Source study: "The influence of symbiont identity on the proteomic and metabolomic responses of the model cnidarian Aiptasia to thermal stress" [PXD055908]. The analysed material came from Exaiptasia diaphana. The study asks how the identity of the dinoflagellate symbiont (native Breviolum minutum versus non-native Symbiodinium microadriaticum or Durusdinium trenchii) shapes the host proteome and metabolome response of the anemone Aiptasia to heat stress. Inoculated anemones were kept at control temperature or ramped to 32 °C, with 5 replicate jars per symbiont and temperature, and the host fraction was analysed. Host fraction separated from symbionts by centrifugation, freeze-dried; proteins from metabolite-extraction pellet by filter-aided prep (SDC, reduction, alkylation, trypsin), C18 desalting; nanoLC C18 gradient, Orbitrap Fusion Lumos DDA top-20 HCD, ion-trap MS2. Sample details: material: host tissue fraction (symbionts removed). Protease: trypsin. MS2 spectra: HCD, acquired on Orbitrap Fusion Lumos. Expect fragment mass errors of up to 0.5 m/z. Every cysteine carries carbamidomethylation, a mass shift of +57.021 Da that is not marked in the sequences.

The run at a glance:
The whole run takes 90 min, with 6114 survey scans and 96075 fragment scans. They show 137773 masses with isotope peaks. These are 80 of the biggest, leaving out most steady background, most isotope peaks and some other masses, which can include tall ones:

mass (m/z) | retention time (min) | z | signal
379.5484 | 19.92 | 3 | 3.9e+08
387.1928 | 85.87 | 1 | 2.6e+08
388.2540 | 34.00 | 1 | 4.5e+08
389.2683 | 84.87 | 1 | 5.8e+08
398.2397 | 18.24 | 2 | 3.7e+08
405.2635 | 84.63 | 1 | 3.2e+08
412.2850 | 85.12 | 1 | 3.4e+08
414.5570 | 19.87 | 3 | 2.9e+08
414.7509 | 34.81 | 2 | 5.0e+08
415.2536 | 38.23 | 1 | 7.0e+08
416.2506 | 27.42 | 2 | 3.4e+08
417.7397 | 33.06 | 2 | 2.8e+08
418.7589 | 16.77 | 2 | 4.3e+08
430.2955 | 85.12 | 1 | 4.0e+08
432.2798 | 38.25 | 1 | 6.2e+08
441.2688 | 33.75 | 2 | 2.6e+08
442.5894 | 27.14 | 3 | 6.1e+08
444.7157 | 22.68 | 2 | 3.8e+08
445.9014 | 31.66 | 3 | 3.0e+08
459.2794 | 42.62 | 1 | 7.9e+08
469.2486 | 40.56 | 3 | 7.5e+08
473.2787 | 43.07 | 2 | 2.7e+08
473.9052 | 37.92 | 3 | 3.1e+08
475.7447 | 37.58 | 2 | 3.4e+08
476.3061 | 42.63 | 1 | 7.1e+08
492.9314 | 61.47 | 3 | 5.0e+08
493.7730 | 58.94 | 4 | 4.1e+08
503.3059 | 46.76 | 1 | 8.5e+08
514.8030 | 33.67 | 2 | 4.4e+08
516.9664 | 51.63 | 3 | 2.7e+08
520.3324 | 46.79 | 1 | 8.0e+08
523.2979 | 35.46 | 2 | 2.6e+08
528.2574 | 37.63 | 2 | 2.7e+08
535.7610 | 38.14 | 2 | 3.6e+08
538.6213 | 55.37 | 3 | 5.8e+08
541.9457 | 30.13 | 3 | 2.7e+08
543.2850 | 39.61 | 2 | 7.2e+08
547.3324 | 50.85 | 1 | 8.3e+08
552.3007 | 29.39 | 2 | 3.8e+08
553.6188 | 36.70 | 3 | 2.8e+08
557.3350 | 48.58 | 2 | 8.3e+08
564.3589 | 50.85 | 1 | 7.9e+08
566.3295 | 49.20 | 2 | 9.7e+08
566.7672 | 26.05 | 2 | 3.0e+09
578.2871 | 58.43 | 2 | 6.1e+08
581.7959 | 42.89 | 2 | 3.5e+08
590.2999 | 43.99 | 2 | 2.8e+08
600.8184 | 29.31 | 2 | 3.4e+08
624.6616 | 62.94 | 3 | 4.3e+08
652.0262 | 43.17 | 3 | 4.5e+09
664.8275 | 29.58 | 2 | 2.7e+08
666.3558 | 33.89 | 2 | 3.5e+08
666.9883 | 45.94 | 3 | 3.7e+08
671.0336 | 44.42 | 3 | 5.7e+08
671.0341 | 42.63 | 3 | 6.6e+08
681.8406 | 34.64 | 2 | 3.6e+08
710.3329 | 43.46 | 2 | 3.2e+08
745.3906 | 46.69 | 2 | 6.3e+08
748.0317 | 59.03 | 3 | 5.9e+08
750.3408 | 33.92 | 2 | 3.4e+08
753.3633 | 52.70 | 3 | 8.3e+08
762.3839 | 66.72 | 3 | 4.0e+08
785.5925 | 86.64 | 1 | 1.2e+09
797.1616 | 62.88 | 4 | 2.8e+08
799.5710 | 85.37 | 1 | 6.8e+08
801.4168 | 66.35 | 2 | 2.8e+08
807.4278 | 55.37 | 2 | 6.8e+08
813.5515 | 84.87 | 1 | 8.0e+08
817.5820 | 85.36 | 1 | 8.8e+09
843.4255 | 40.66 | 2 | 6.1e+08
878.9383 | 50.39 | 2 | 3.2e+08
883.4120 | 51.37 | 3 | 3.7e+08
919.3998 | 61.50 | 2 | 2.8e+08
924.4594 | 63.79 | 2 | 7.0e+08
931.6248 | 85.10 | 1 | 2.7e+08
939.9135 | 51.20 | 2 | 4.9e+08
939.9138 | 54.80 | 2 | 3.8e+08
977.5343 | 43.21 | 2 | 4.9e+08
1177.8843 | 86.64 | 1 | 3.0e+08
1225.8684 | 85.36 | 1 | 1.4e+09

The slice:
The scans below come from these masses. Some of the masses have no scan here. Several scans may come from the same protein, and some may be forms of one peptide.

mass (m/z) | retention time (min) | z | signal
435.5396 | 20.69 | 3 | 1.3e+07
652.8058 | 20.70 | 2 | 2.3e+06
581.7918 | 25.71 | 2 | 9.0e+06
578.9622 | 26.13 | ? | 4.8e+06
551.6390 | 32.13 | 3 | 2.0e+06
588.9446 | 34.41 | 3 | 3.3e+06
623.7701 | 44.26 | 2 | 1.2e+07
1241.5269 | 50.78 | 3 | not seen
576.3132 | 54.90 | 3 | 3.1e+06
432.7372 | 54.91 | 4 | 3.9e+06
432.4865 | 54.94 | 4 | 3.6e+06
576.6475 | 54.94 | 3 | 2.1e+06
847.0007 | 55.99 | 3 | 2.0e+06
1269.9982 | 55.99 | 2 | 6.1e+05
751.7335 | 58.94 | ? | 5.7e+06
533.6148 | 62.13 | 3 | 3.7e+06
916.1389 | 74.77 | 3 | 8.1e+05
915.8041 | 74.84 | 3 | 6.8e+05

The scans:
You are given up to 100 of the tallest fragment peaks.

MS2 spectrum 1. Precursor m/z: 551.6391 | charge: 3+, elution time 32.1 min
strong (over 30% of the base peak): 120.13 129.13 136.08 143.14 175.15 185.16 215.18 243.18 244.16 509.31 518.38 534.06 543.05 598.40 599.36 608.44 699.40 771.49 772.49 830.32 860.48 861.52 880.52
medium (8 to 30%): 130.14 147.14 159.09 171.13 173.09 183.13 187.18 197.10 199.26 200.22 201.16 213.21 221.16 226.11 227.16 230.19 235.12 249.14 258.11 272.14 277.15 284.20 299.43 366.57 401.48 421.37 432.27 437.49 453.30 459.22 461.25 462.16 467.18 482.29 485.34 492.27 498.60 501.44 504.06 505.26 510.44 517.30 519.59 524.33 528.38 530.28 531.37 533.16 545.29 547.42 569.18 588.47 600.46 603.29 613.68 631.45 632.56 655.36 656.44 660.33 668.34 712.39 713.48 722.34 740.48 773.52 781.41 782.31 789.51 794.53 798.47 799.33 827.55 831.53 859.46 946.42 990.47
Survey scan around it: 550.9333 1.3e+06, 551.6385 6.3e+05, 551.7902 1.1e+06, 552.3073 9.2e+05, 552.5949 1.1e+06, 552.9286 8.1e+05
Fragment ions:
  129.13 y1-H2O+
  147.14 y1+
  284.20 y2+
  485.34 b4+
  509.31 y13+++
  598.40 b5+
  712.39 y6+
  794.53 b7+
  859.46 y7+
Peptide: KINELPVM(ox)LDTVHK
How sure: likely

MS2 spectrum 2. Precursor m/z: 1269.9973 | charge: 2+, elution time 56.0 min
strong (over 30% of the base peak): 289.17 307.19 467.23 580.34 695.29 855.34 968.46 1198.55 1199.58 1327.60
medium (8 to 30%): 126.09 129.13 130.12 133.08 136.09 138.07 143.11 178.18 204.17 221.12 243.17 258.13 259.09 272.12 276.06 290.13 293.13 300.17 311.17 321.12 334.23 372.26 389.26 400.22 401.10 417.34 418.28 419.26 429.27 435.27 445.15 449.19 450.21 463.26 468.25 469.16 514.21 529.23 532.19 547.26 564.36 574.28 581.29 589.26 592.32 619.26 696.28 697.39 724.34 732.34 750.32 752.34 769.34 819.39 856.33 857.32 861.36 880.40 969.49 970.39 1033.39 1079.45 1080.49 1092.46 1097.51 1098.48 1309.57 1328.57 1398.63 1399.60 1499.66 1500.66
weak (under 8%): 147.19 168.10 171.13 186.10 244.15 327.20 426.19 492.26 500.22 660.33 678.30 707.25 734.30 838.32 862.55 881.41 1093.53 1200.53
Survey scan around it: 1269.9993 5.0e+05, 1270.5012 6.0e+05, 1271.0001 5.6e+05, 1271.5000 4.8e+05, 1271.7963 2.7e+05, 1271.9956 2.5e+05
Fragment ions:
  129.13 y1-H2O+
  147.19 y1+
  221.12 b2+
  289.17 y2-H2O+
  307.19 y2+
  334.23 b3+
  435.27 a4+
  449.19 y3-H2O+
  450.21 y3-NH3+
  463.26 b4+
  467.23 y3+
  468.25 y3+ isotope
  564.36 a5+
  574.28 b5-H2O+
  580.34 y4+
  581.29 y4+ isotope
  592.32 b5+
  678.30 y5-NH3+
  695.29 y5+
  696.28 y5+ isotope
  724.34 a6+
  734.30 b6-H2O+
  750.32 y12++
  752.34 b6+
  838.32 y6-NH3+
  855.34 y6+
  856.33 y6+ isotope
  880.40 b7+
  881.41 b7+ isotope
  968.46 y7+
  969.49 y7+ isotope
  1079.45 y8-H2O+
  1097.51 y8+
  1098.48 y8+ isotope
  1198.55 y9+
  1199.58 y9+ isotope
  1309.57 y10-H2O+
  1327.60 y10+
  1328.57 y10+ isotope
  1398.63 y11+
  1399.60 y11+ isotope
  1499.66 y12+
  1500.66 y12+ isotope
Peptide: YGLEECQCTAETELCDICCK
How sure: confident

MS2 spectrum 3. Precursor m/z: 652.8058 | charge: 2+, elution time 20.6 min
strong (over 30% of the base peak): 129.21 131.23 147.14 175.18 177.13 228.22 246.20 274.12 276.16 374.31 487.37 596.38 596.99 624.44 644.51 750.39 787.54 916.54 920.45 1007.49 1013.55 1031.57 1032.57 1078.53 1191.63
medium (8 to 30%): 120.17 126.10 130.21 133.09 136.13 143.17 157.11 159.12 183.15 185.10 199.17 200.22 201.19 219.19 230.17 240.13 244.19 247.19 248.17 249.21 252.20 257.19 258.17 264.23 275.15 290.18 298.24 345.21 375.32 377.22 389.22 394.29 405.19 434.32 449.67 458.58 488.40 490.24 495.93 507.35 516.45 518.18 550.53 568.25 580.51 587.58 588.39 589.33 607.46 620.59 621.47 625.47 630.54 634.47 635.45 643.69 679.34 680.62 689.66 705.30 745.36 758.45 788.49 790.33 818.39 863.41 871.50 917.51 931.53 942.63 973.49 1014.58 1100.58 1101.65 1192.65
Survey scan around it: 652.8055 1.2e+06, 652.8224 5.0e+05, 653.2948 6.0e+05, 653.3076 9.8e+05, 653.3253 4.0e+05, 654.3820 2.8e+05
Fragment ions:
  136.13 Imm-Y
  175.18 y1+
  228.22 y2-H2O+
  246.20 y2+ or a2+
  274.12 b2+
  374.31 y3+
  375.32 y3+ isotope
  389.22 b3+
  394.29 y6++
  487.37 y4+
  488.40 y4+ isotope
  490.24 a4+
  516.45 y8++
  518.18 b4+
  596.38 y9++
  624.44 y5+
  625.47 y5+ isotope
  787.54 y6+
  788.49 y6+ isotope
  818.39 b6+
  916.54 y7+
  917.51 y7+ isotope
  931.53 b7+
  1031.57 y8+
  1032.57 y8+ isotope
  1191.63 y9+
  1192.65 y9+ isotope
Peptide: ICDEYHIQAR
How sure: confident

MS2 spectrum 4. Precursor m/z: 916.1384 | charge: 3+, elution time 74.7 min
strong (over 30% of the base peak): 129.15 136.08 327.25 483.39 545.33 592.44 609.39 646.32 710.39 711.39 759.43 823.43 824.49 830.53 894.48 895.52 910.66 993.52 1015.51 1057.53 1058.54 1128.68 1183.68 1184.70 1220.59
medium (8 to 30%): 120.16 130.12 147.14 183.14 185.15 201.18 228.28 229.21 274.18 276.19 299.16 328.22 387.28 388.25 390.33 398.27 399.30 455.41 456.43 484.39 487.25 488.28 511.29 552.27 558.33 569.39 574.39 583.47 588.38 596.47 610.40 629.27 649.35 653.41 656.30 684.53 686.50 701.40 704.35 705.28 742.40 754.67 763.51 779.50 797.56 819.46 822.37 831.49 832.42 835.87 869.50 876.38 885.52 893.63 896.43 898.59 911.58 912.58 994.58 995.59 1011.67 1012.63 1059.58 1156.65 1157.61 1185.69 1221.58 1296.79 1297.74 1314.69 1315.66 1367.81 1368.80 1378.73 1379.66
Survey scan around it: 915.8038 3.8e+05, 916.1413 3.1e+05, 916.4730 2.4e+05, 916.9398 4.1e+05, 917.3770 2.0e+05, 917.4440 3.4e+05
Fragment ions:
  129.15 y1-H2O+
  136.08 Imm-Y
  147.14 y1+
  228.28 b2+
  276.19 y2+
  327.25 b3+
  399.30 b8++
  455.41 a5+
  483.39 b5+
  484.39 b5+ isotope
  552.27 y4+
  592.44 b12++
  596.47 b6+
  609.39 y5+
  610.40 y5+ isotope
  684.53 b14++
  710.39 y6+
  711.39 y6+ isotope
  754.67 b16-H2O++
  763.51 b16++
  779.50 b8-H2O+
  797.56 b8+
  823.43 y7+
  824.49 y7+ isotope
  893.63 b9-NH3+
  894.48 y8+
  895.52 y8+ isotope
  910.66 b9+
  911.58 b9+ isotope
  1011.67 b10+
  1057.53 y9+
  1058.54 y9+ isotope
  1183.68 b12+
  1184.70 b12+ isotope
  1220.59 y10+
  1221.58 y10+ isotope
  1296.79 b13+
  1297.74 b13+ isotope
  1367.81 b14+
  1368.80 b14+ isotope
  1378.73 y12+
  1379.66 y12+ isotope
Peptide: KVVGVLNSLTGDLAGTYYALTGM(ox)EEK at M+1
How sure: confident

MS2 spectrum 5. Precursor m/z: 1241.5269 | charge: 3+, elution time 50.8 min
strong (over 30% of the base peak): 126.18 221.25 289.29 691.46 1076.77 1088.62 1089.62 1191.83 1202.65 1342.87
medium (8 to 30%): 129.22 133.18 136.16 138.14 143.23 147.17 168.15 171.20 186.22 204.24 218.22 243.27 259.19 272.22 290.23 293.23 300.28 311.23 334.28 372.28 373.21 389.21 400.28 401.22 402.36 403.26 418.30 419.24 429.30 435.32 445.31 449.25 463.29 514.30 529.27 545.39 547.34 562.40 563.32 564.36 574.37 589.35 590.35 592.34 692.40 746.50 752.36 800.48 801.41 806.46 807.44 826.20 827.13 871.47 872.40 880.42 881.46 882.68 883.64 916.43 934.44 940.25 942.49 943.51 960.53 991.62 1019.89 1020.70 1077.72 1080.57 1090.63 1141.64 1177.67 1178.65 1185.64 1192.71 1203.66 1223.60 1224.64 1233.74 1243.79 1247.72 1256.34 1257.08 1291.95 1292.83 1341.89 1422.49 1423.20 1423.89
Against scan 2, this peptide measures about 1183.58 Da heavier. Recurring here: that scan's b2+, b3+, b4+, b5+, b6+, b7+ and y1+.
Fragment ions:
  129.22 y1-H2O+
  136.16 Imm-Y
  147.17 y1+
  218.22 y2+
  221.25 b2+
  272.22 y3-NH3+
  289.29 y3+
  334.28 b3+
  402.36 y4+
  435.32 a4+
  445.31 b4-H2O+
  463.29 b4+
  562.40 y5+
  574.37 b5-H2O+
  592.34 b5+
  691.46 y6+
  692.40 y6+ isotope
  752.36 b6+
  806.46 y7+
  807.44 y7+ isotope
  880.42 b7+
  882.68 y15++
  934.44 y8+
  940.25 y16++
  991.62 y9+
  1076.77 y18++
  1088.62 y10+
  1089.62 y10+ isotope
  1185.64 y11-NH3+
  1191.83 y20++
  1202.65 y11+
  1203.66 y11+ isotope
  1256.34 y21++
  1291.95 y22++
  1422.49 y24++
Peptide: YGLEECQCTAETELCDICCKNPGKDECLAAK
How sure: confident

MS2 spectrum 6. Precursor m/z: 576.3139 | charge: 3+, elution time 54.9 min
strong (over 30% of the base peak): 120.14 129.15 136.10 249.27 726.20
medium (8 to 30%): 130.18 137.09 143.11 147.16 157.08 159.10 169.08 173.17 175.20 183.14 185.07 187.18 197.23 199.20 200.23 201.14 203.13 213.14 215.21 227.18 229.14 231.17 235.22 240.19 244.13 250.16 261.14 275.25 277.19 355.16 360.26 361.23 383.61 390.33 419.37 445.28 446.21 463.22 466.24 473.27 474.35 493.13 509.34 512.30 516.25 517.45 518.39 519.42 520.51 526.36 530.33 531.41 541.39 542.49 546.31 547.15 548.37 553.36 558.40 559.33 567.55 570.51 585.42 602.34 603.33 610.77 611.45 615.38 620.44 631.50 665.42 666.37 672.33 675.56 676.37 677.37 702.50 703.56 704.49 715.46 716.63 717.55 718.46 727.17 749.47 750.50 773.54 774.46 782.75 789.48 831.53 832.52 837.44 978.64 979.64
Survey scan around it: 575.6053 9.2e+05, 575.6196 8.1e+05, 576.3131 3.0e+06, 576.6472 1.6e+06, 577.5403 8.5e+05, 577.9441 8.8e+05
Fragment ions:
  120.14 Imm-F
  129.15 y1-H2O+
  136.10 Imm-Y
  147.16 y1+
  249.27 a2+
  275.25 y2+
  277.19 b2+
  360.26 b3-H2O+
  390.33 y3+
  518.39 y4+
  631.50 y5+
  675.56 y11++
  702.50 y6+
  703.56 y6+ isotope
  726.20 y12++
  749.47 b6+
  831.53 y7+
  978.64 y8+
  979.64 y8+ isotope
Peptide: YLTEELFEALKDKK
How sure: confident

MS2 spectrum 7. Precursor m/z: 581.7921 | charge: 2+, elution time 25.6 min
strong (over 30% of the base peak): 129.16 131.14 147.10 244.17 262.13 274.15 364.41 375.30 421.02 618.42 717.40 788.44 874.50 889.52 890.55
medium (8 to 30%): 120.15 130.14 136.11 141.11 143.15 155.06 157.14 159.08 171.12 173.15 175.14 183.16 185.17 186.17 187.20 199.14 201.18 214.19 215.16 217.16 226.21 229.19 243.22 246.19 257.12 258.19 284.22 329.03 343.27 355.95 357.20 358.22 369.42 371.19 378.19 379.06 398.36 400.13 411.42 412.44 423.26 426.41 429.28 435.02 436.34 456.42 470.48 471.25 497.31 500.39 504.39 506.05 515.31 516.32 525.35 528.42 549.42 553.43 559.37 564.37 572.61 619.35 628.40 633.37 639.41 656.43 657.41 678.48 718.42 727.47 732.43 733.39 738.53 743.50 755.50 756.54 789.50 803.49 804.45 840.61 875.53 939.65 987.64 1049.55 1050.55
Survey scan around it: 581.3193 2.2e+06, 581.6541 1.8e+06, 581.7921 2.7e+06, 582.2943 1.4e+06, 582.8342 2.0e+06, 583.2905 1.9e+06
Fragment ions:
  129.16 y1-H2O+
  147.10 y1+
  244.17 y2-H2O+
  246.19 a2+
  262.13 y2+
  274.15 b2+
  375.30 y3+
  504.39 y4+
  618.42 y5+
  619.35 y5+ isotope
  717.40 y6+
  718.42 y6+ isotope
  788.44 y7+
  789.50 y7+ isotope
  889.52 y8+
  890.55 y8+ isotope
  1049.55 y9+
  1050.55 y9+ isotope
Peptide: LCTAVNEIDK
How sure: confident

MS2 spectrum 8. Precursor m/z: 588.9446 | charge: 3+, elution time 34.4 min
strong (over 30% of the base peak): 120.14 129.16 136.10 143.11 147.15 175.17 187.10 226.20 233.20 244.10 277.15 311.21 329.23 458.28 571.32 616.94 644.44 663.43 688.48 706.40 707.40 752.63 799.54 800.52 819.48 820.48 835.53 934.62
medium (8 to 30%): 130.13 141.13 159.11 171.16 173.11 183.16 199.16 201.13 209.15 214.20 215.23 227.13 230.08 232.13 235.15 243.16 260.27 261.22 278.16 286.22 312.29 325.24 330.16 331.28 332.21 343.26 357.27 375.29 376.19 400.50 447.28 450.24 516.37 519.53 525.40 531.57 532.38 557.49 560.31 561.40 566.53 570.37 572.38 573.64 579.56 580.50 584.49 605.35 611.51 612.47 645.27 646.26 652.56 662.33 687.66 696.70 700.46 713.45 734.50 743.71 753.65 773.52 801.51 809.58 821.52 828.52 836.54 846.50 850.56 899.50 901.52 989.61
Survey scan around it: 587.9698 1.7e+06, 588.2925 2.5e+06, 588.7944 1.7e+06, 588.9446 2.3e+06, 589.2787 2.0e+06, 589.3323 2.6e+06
Fragment ions:
  120.14 Imm-F
  159.11 Imm-W
  175.17 y1+
  214.20 y2-H2O+
  232.13 y2+
  233.20 a2+
  243.16 b2-H2O+
  261.22 b2+
  343.26 y3-H2O+
  375.29 b7++
  458.28 y4+
  532.38 b5+
  616.94 y10++
  644.44 y5+
  645.27 y5+ isotope
  652.56 y11++
  752.63 y13++
  773.52 y6+
  901.52 y7+
Peptide: FLEAAGCNKEWPEGR at M+1
How sure: confident

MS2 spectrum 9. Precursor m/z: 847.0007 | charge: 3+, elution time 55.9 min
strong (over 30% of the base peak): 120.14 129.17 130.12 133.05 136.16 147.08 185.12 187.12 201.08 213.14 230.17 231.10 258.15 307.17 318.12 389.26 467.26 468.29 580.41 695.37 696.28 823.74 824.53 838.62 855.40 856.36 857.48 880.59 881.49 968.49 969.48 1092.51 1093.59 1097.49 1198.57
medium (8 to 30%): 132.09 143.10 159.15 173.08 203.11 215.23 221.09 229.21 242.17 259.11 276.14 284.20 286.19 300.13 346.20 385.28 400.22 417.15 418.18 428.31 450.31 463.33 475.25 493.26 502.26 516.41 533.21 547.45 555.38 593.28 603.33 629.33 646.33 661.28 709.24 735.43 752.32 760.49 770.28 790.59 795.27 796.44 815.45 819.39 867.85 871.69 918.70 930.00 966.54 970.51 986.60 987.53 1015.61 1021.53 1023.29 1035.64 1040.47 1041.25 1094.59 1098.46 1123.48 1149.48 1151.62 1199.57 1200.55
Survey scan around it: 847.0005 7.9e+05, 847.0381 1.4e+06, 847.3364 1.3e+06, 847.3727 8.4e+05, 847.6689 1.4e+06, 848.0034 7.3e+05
The same neutral mass as scan 2, in a different charge state and at about the same time. Shared peaks include that scan's y2+, y3+, y4+, y5+, y6+, y7+, y8+ and y9+.
Fragment ions:
  129.17 y1-H2O+
  136.16 Imm-Y
  147.08 y1+
  203.11 b2-H2O+
  221.09 b2+
  307.17 y2+
  428.31 y6++
  463.33 b4+
  467.26 y3+
  468.29 y3+ isotope
  580.41 y4+
  695.37 y5+
  696.28 y5+ isotope
  752.32 b6+
  855.40 y6+
  856.36 y6+ isotope
  968.49 y7+
  969.48 y7+ isotope
  1040.47 b8+
  1097.49 y8+
  1098.46 y8+ isotope
  1123.48 b9-H2O+
  1198.57 y9+
  1199.57 y9+ isotope
Peptide: YGLEECQCTAETELCDICCK
How sure: confident

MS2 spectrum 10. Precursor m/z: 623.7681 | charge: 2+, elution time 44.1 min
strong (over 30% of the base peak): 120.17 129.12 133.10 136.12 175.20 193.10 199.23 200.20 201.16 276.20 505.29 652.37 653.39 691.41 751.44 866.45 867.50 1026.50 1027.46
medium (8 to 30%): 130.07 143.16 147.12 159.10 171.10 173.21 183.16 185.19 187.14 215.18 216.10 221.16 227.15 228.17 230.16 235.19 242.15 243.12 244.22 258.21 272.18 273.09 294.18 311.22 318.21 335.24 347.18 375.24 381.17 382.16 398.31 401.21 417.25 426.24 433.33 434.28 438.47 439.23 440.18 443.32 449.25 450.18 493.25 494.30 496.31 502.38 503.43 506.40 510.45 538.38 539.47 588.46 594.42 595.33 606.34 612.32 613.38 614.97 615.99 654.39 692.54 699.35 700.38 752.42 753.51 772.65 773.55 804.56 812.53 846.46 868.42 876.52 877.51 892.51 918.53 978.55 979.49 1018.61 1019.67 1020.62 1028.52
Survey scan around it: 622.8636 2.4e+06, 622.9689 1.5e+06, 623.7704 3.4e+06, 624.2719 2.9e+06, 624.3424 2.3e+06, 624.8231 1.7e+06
Fragment ions:
  120.17 Imm-F
  136.12 Imm-Y
  175.20 y1+
  193.10 a2+
  221.16 b2+
  335.24 y2+
  381.17 b3+
  417.25 y3-NH3+
  434.28 y3+
  496.31 b4+
  505.29 y4+
  506.40 y4+ isotope
  614.97 precursor-H2O++
  652.37 y5+
  653.39 y5+ isotope
  751.44 y6+
  752.42 y6+ isotope
  866.45 y7+
  867.50 y7+ isotope
  1026.50 y8+
Peptide: GYCDVFAVCR
How sure: confident

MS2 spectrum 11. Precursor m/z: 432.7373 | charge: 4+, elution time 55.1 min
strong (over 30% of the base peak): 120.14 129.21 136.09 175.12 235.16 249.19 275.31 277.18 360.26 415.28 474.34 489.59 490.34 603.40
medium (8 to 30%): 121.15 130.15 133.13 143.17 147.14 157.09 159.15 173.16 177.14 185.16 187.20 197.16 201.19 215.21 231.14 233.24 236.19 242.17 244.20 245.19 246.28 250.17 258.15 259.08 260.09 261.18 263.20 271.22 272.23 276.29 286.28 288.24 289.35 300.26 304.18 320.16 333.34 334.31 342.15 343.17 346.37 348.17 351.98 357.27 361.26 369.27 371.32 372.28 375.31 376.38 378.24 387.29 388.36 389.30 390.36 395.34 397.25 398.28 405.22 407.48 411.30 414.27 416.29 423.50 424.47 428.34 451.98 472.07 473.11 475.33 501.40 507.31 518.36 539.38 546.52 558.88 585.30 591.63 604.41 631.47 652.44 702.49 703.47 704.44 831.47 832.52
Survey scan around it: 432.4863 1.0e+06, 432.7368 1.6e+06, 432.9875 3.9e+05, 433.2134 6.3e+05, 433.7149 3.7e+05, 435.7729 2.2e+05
Fragment ions:
  120.14 Imm-F
  129.21 y1-H2O+
  136.09 Imm-Y
  147.14 y1+
  249.19 a2+
  275.31 y2+
  277.18 b2+
  360.26 b3-H2O+
  378.24 b3+
  390.36 y3+
  489.59 y8++
  507.31 b4+
  518.36 y4+
  546.52 y9++
  631.47 y5+
  702.49 y6+
  703.47 y6+ isotope
  831.47 y7+
Peptide: YLTEELFEALKDKK at M+1
How sure: confident

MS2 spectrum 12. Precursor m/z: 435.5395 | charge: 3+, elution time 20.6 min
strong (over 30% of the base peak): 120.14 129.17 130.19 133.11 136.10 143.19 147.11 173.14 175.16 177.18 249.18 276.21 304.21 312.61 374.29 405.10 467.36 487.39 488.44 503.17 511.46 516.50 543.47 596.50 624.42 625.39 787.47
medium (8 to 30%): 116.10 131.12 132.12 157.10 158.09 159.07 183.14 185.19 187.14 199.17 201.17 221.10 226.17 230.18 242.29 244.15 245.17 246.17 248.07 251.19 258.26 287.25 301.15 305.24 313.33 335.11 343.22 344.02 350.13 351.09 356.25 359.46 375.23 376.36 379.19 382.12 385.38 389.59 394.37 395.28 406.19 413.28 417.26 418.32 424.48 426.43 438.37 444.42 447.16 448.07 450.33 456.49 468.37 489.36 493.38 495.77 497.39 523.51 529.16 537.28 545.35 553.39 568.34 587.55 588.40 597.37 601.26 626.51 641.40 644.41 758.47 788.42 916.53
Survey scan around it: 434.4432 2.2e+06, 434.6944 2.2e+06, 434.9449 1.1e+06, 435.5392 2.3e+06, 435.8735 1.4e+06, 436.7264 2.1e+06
The same neutral mass as scan 3, at another charge and at about the same time. The peaks in common include scan 3's y3+, y4+, y5+, y6+, y6++, y7+, y8++ and y9++.
Fragment ions:
  136.10 Imm-Y
  175.16 y1+
  246.17 y2+
  312.61 y5++
  356.25 y3-H2O+
  374.29 y3+
  394.37 y6++
  487.39 y4+
  516.50 y8++
  596.50 y9++
  624.42 y5+
  625.39 y5+ isotope
  787.47 y6+
  788.42 y6+ isotope
  916.53 y7+
Peptide: ICDEYHIQAR
How sure: confident

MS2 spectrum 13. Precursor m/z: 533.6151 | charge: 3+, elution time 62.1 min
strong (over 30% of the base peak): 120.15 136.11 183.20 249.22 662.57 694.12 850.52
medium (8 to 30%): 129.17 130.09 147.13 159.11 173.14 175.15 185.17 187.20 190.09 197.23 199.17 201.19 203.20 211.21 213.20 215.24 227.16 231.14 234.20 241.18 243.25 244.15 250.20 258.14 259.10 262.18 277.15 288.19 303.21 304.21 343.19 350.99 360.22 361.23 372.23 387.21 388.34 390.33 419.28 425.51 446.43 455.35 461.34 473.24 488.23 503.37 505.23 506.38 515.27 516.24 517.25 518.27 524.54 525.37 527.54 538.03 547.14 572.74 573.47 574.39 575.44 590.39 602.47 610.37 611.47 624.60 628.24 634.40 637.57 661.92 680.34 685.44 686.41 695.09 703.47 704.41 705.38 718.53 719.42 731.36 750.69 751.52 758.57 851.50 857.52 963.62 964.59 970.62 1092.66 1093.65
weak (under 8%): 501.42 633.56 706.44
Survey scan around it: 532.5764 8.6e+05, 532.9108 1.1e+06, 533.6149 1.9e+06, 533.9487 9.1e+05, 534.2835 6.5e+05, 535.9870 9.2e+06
Relative to scan 6, the neutral mass is about 128.10 Da lighter. The peaks in common include that scan's b2+ and y1+. Shifted by that mass: scan 6's y3+ to 262.18 (y2+ here), y4+ to 390.33 (y3+ here), y5+ to 503.37 (y4+ here), y6+ to 574.39 (y5+ here), y7+ to 703.47 (y6+ here).
Fragment ions:
  120.15 Imm-F
  129.17 y1-H2O+
  136.11 Imm-Y
  147.13 y1+
  249.22 a2+
  262.18 y2+
  277.15 b2+
  360.22 b3-H2O+
  372.23 y3-H2O+
  390.33 y3+
  503.37 y4+
  547.14 y9++
  574.39 y5+
  575.44 y5+ isotope
  611.47 y10++
  661.92 y11++
  703.47 y6+
  704.41 y6+ isotope
  850.52 y7+
  851.50 y7+ isotope
  963.62 y8+
  964.59 y8+ isotope
  1092.66 y9+
  1093.65 y9+ isotope
Peptide: YLTEELFEALKDK
How sure: confident

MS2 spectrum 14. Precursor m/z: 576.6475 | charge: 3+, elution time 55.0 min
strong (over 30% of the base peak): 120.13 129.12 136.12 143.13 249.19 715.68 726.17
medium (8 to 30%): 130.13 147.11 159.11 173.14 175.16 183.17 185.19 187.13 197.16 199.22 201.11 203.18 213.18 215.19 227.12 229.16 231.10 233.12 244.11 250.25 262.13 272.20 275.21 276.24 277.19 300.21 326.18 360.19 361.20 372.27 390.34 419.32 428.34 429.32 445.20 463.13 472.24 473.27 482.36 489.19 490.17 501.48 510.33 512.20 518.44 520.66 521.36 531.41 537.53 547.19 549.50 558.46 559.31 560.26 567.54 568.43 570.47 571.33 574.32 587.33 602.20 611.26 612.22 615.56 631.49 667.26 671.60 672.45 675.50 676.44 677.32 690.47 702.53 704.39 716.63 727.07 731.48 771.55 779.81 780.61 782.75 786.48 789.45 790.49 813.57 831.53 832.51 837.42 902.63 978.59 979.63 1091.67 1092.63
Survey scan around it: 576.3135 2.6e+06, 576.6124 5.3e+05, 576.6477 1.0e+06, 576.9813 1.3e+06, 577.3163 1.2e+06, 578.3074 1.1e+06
Fragment ions:
  120.13 Imm-F
  129.12 y1-H2O+
  136.12 Imm-Y
  147.11 y1+
  249.19 a2+
  275.21 y2+
  277.19 b2+
  360.19 b3-H2O+
  372.27 y3-H2O+
  390.34 y3+
  518.44 y4+
  631.49 y5+
  675.50 y11++
  702.53 y6+
  726.17 y12++
  831.53 y7+
  978.59 y8+
  979.63 y8+ isotope
  1091.67 y9+
Peptide: YLTEELFEALKDKK at M+1
How sure: confident

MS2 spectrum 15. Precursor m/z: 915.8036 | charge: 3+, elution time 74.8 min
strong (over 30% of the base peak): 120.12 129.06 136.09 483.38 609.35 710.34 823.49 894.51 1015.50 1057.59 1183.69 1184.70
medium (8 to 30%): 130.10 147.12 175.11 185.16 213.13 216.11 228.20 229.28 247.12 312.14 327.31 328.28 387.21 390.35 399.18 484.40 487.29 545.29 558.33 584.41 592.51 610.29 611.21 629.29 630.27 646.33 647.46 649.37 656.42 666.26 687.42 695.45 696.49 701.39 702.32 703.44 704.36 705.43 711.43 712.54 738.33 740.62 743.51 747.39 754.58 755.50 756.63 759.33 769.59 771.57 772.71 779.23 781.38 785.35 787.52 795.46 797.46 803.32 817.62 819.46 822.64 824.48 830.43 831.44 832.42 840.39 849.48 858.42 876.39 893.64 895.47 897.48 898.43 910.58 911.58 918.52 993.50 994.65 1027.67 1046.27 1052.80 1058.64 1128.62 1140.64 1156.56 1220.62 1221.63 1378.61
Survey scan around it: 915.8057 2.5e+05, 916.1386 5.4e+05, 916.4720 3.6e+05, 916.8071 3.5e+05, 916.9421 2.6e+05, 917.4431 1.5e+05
Fragment ions:
  129.06 y1-H2O+
  136.09 Imm-Y
  147.12 y1+
  228.20 b2+
  327.31 b3+
  387.21 y3-H2O+
  483.38 b5+
  592.51 b12++
  609.35 y5+
  710.34 y6+
  711.43 y6+ isotope
  754.58 b16-H2O++
  769.59 a8+
  797.46 b8+
  823.49 y7+
  824.48 y7+ isotope
  894.51 y8+
  895.47 y8+ isotope
  910.58 b9+
  911.58 b9+ isotope
  918.52 y17++
  1057.59 y9+
  1058.64 y9+ isotope
  1183.69 b12+
  1184.70 b12+ isotope
  1220.62 y10+
  1221.63 y10+ isotope
  1378.61 y12+
Peptide: KVVGVLNSLTGDLAGTYYALTGM(ox)EEK
How sure: confident

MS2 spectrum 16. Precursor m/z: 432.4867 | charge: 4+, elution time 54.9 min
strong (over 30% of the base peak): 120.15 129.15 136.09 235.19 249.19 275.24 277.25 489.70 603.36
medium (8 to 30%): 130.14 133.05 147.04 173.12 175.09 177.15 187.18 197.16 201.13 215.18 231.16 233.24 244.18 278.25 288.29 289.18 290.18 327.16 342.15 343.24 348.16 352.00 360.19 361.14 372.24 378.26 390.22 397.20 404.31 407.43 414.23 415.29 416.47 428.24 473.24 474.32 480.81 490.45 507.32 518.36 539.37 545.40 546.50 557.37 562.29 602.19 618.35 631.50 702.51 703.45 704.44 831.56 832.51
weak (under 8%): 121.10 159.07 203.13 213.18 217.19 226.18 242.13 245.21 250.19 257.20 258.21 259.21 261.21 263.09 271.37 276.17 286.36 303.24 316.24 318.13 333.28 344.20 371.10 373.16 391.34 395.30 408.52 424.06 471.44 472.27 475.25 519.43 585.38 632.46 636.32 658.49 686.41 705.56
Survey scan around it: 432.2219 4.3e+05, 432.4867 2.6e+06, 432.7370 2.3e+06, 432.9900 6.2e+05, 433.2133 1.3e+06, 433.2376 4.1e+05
The same neutral mass as scan 6, in a different charge state and at about the same time. Recurring here: that scan's b2+, y1+, y2+, y3+, y4+, y5+, y6+ and y7+.
Fragment ions:
  120.15 Imm-F
  129.15 y1-H2O+
  136.09 Imm-Y
  147.04 y1+
  249.19 a2+
  257.20 y2-H2O+
  258.21 y2-NH3+
  275.24 y2+
  277.25 b2+
  316.24 y5++
  360.19 b3-H2O+
  372.24 y3-H2O+
  378.26 b3+
  390.22 y3+
  489.70 y8++
  507.32 b4+
  518.36 y4+
  618.35 b5-H2O+
  631.50 y5+
  632.46 y5+ isotope
  636.32 b5+
  702.51 y6+
  703.45 y6+ isotope
  831.56 y7+
Peptide: YLTEELFEALKDKK
How sure: confident

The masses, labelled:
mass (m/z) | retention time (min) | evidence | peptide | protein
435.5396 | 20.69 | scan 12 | ICDEYHIQAR | Arginine kinase (A0A913Y1U4)
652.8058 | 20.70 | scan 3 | ICDEYHIQAR | Arginine kinase (A0A913Y1U4)
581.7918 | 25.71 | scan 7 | LCTAVNEIDK | Arginine kinase (A0A913Y1U4)
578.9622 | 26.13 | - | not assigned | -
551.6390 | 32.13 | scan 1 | KINELPVM(ox)LDTVHK (uncertain) | ADAM10 endopeptidase (A0A913XV00), if the peptide is right
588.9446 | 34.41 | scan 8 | FLEAAGCNKEWPEGR at M+1 | Arginine kinase (A0A913Y1U4)
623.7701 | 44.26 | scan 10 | GYCDVFAVCR | ADAM10 endopeptidase (A0A913XV00)
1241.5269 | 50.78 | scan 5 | YGLEECQCTAETELCDICCKNPGKDECLAAK | ADAM10 endopeptidase (A0A913XV00)
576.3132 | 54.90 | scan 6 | YLTEELFEALKDKK | Arginine kinase (A0A913Y1U4)
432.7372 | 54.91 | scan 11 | YLTEELFEALKDKK at M+1 | Arginine kinase (A0A913Y1U4)
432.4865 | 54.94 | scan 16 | YLTEELFEALKDKK | Arginine kinase (A0A913Y1U4)
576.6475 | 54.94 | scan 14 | YLTEELFEALKDKK at M+1 | Arginine kinase (A0A913Y1U4)
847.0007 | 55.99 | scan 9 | YGLEECQCTAETELCDICCK | ADAM10 endopeptidase (A0A913XV00)
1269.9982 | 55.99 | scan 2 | YGLEECQCTAETELCDICCK | ADAM10 endopeptidase (A0A913XV00)
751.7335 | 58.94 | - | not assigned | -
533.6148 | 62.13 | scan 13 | YLTEELFEALKDK | Arginine kinase (A0A913Y1U4)
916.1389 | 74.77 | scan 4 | KVVGVLNSLTGDLAGTYYALTGM(ox)EEK at M+1 | Arginine kinase (A0A913Y1U4)
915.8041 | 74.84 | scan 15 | KVVGVLNSLTGDLAGTYYALTGM(ox)EEK | Arginine kinase (A0A913Y1U4)

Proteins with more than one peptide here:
- Scans 2, 5, 9 and 10: 3 peptides of ADAM10 endopeptidase (A0A913XV00). These scans cover residues 551-581 and 606-615 of its 712 residues. Scan 1 may belong here too.
- Scans 3, 4, 6, 7, 8, 11, 12, 13, 14, 15 and 16: 6 peptides of Arginine kinase (A0A913Y1U4). These scans cover residues 92-105, 213-238, 256-270, 308-317 and 361-370 of its 1130 residues.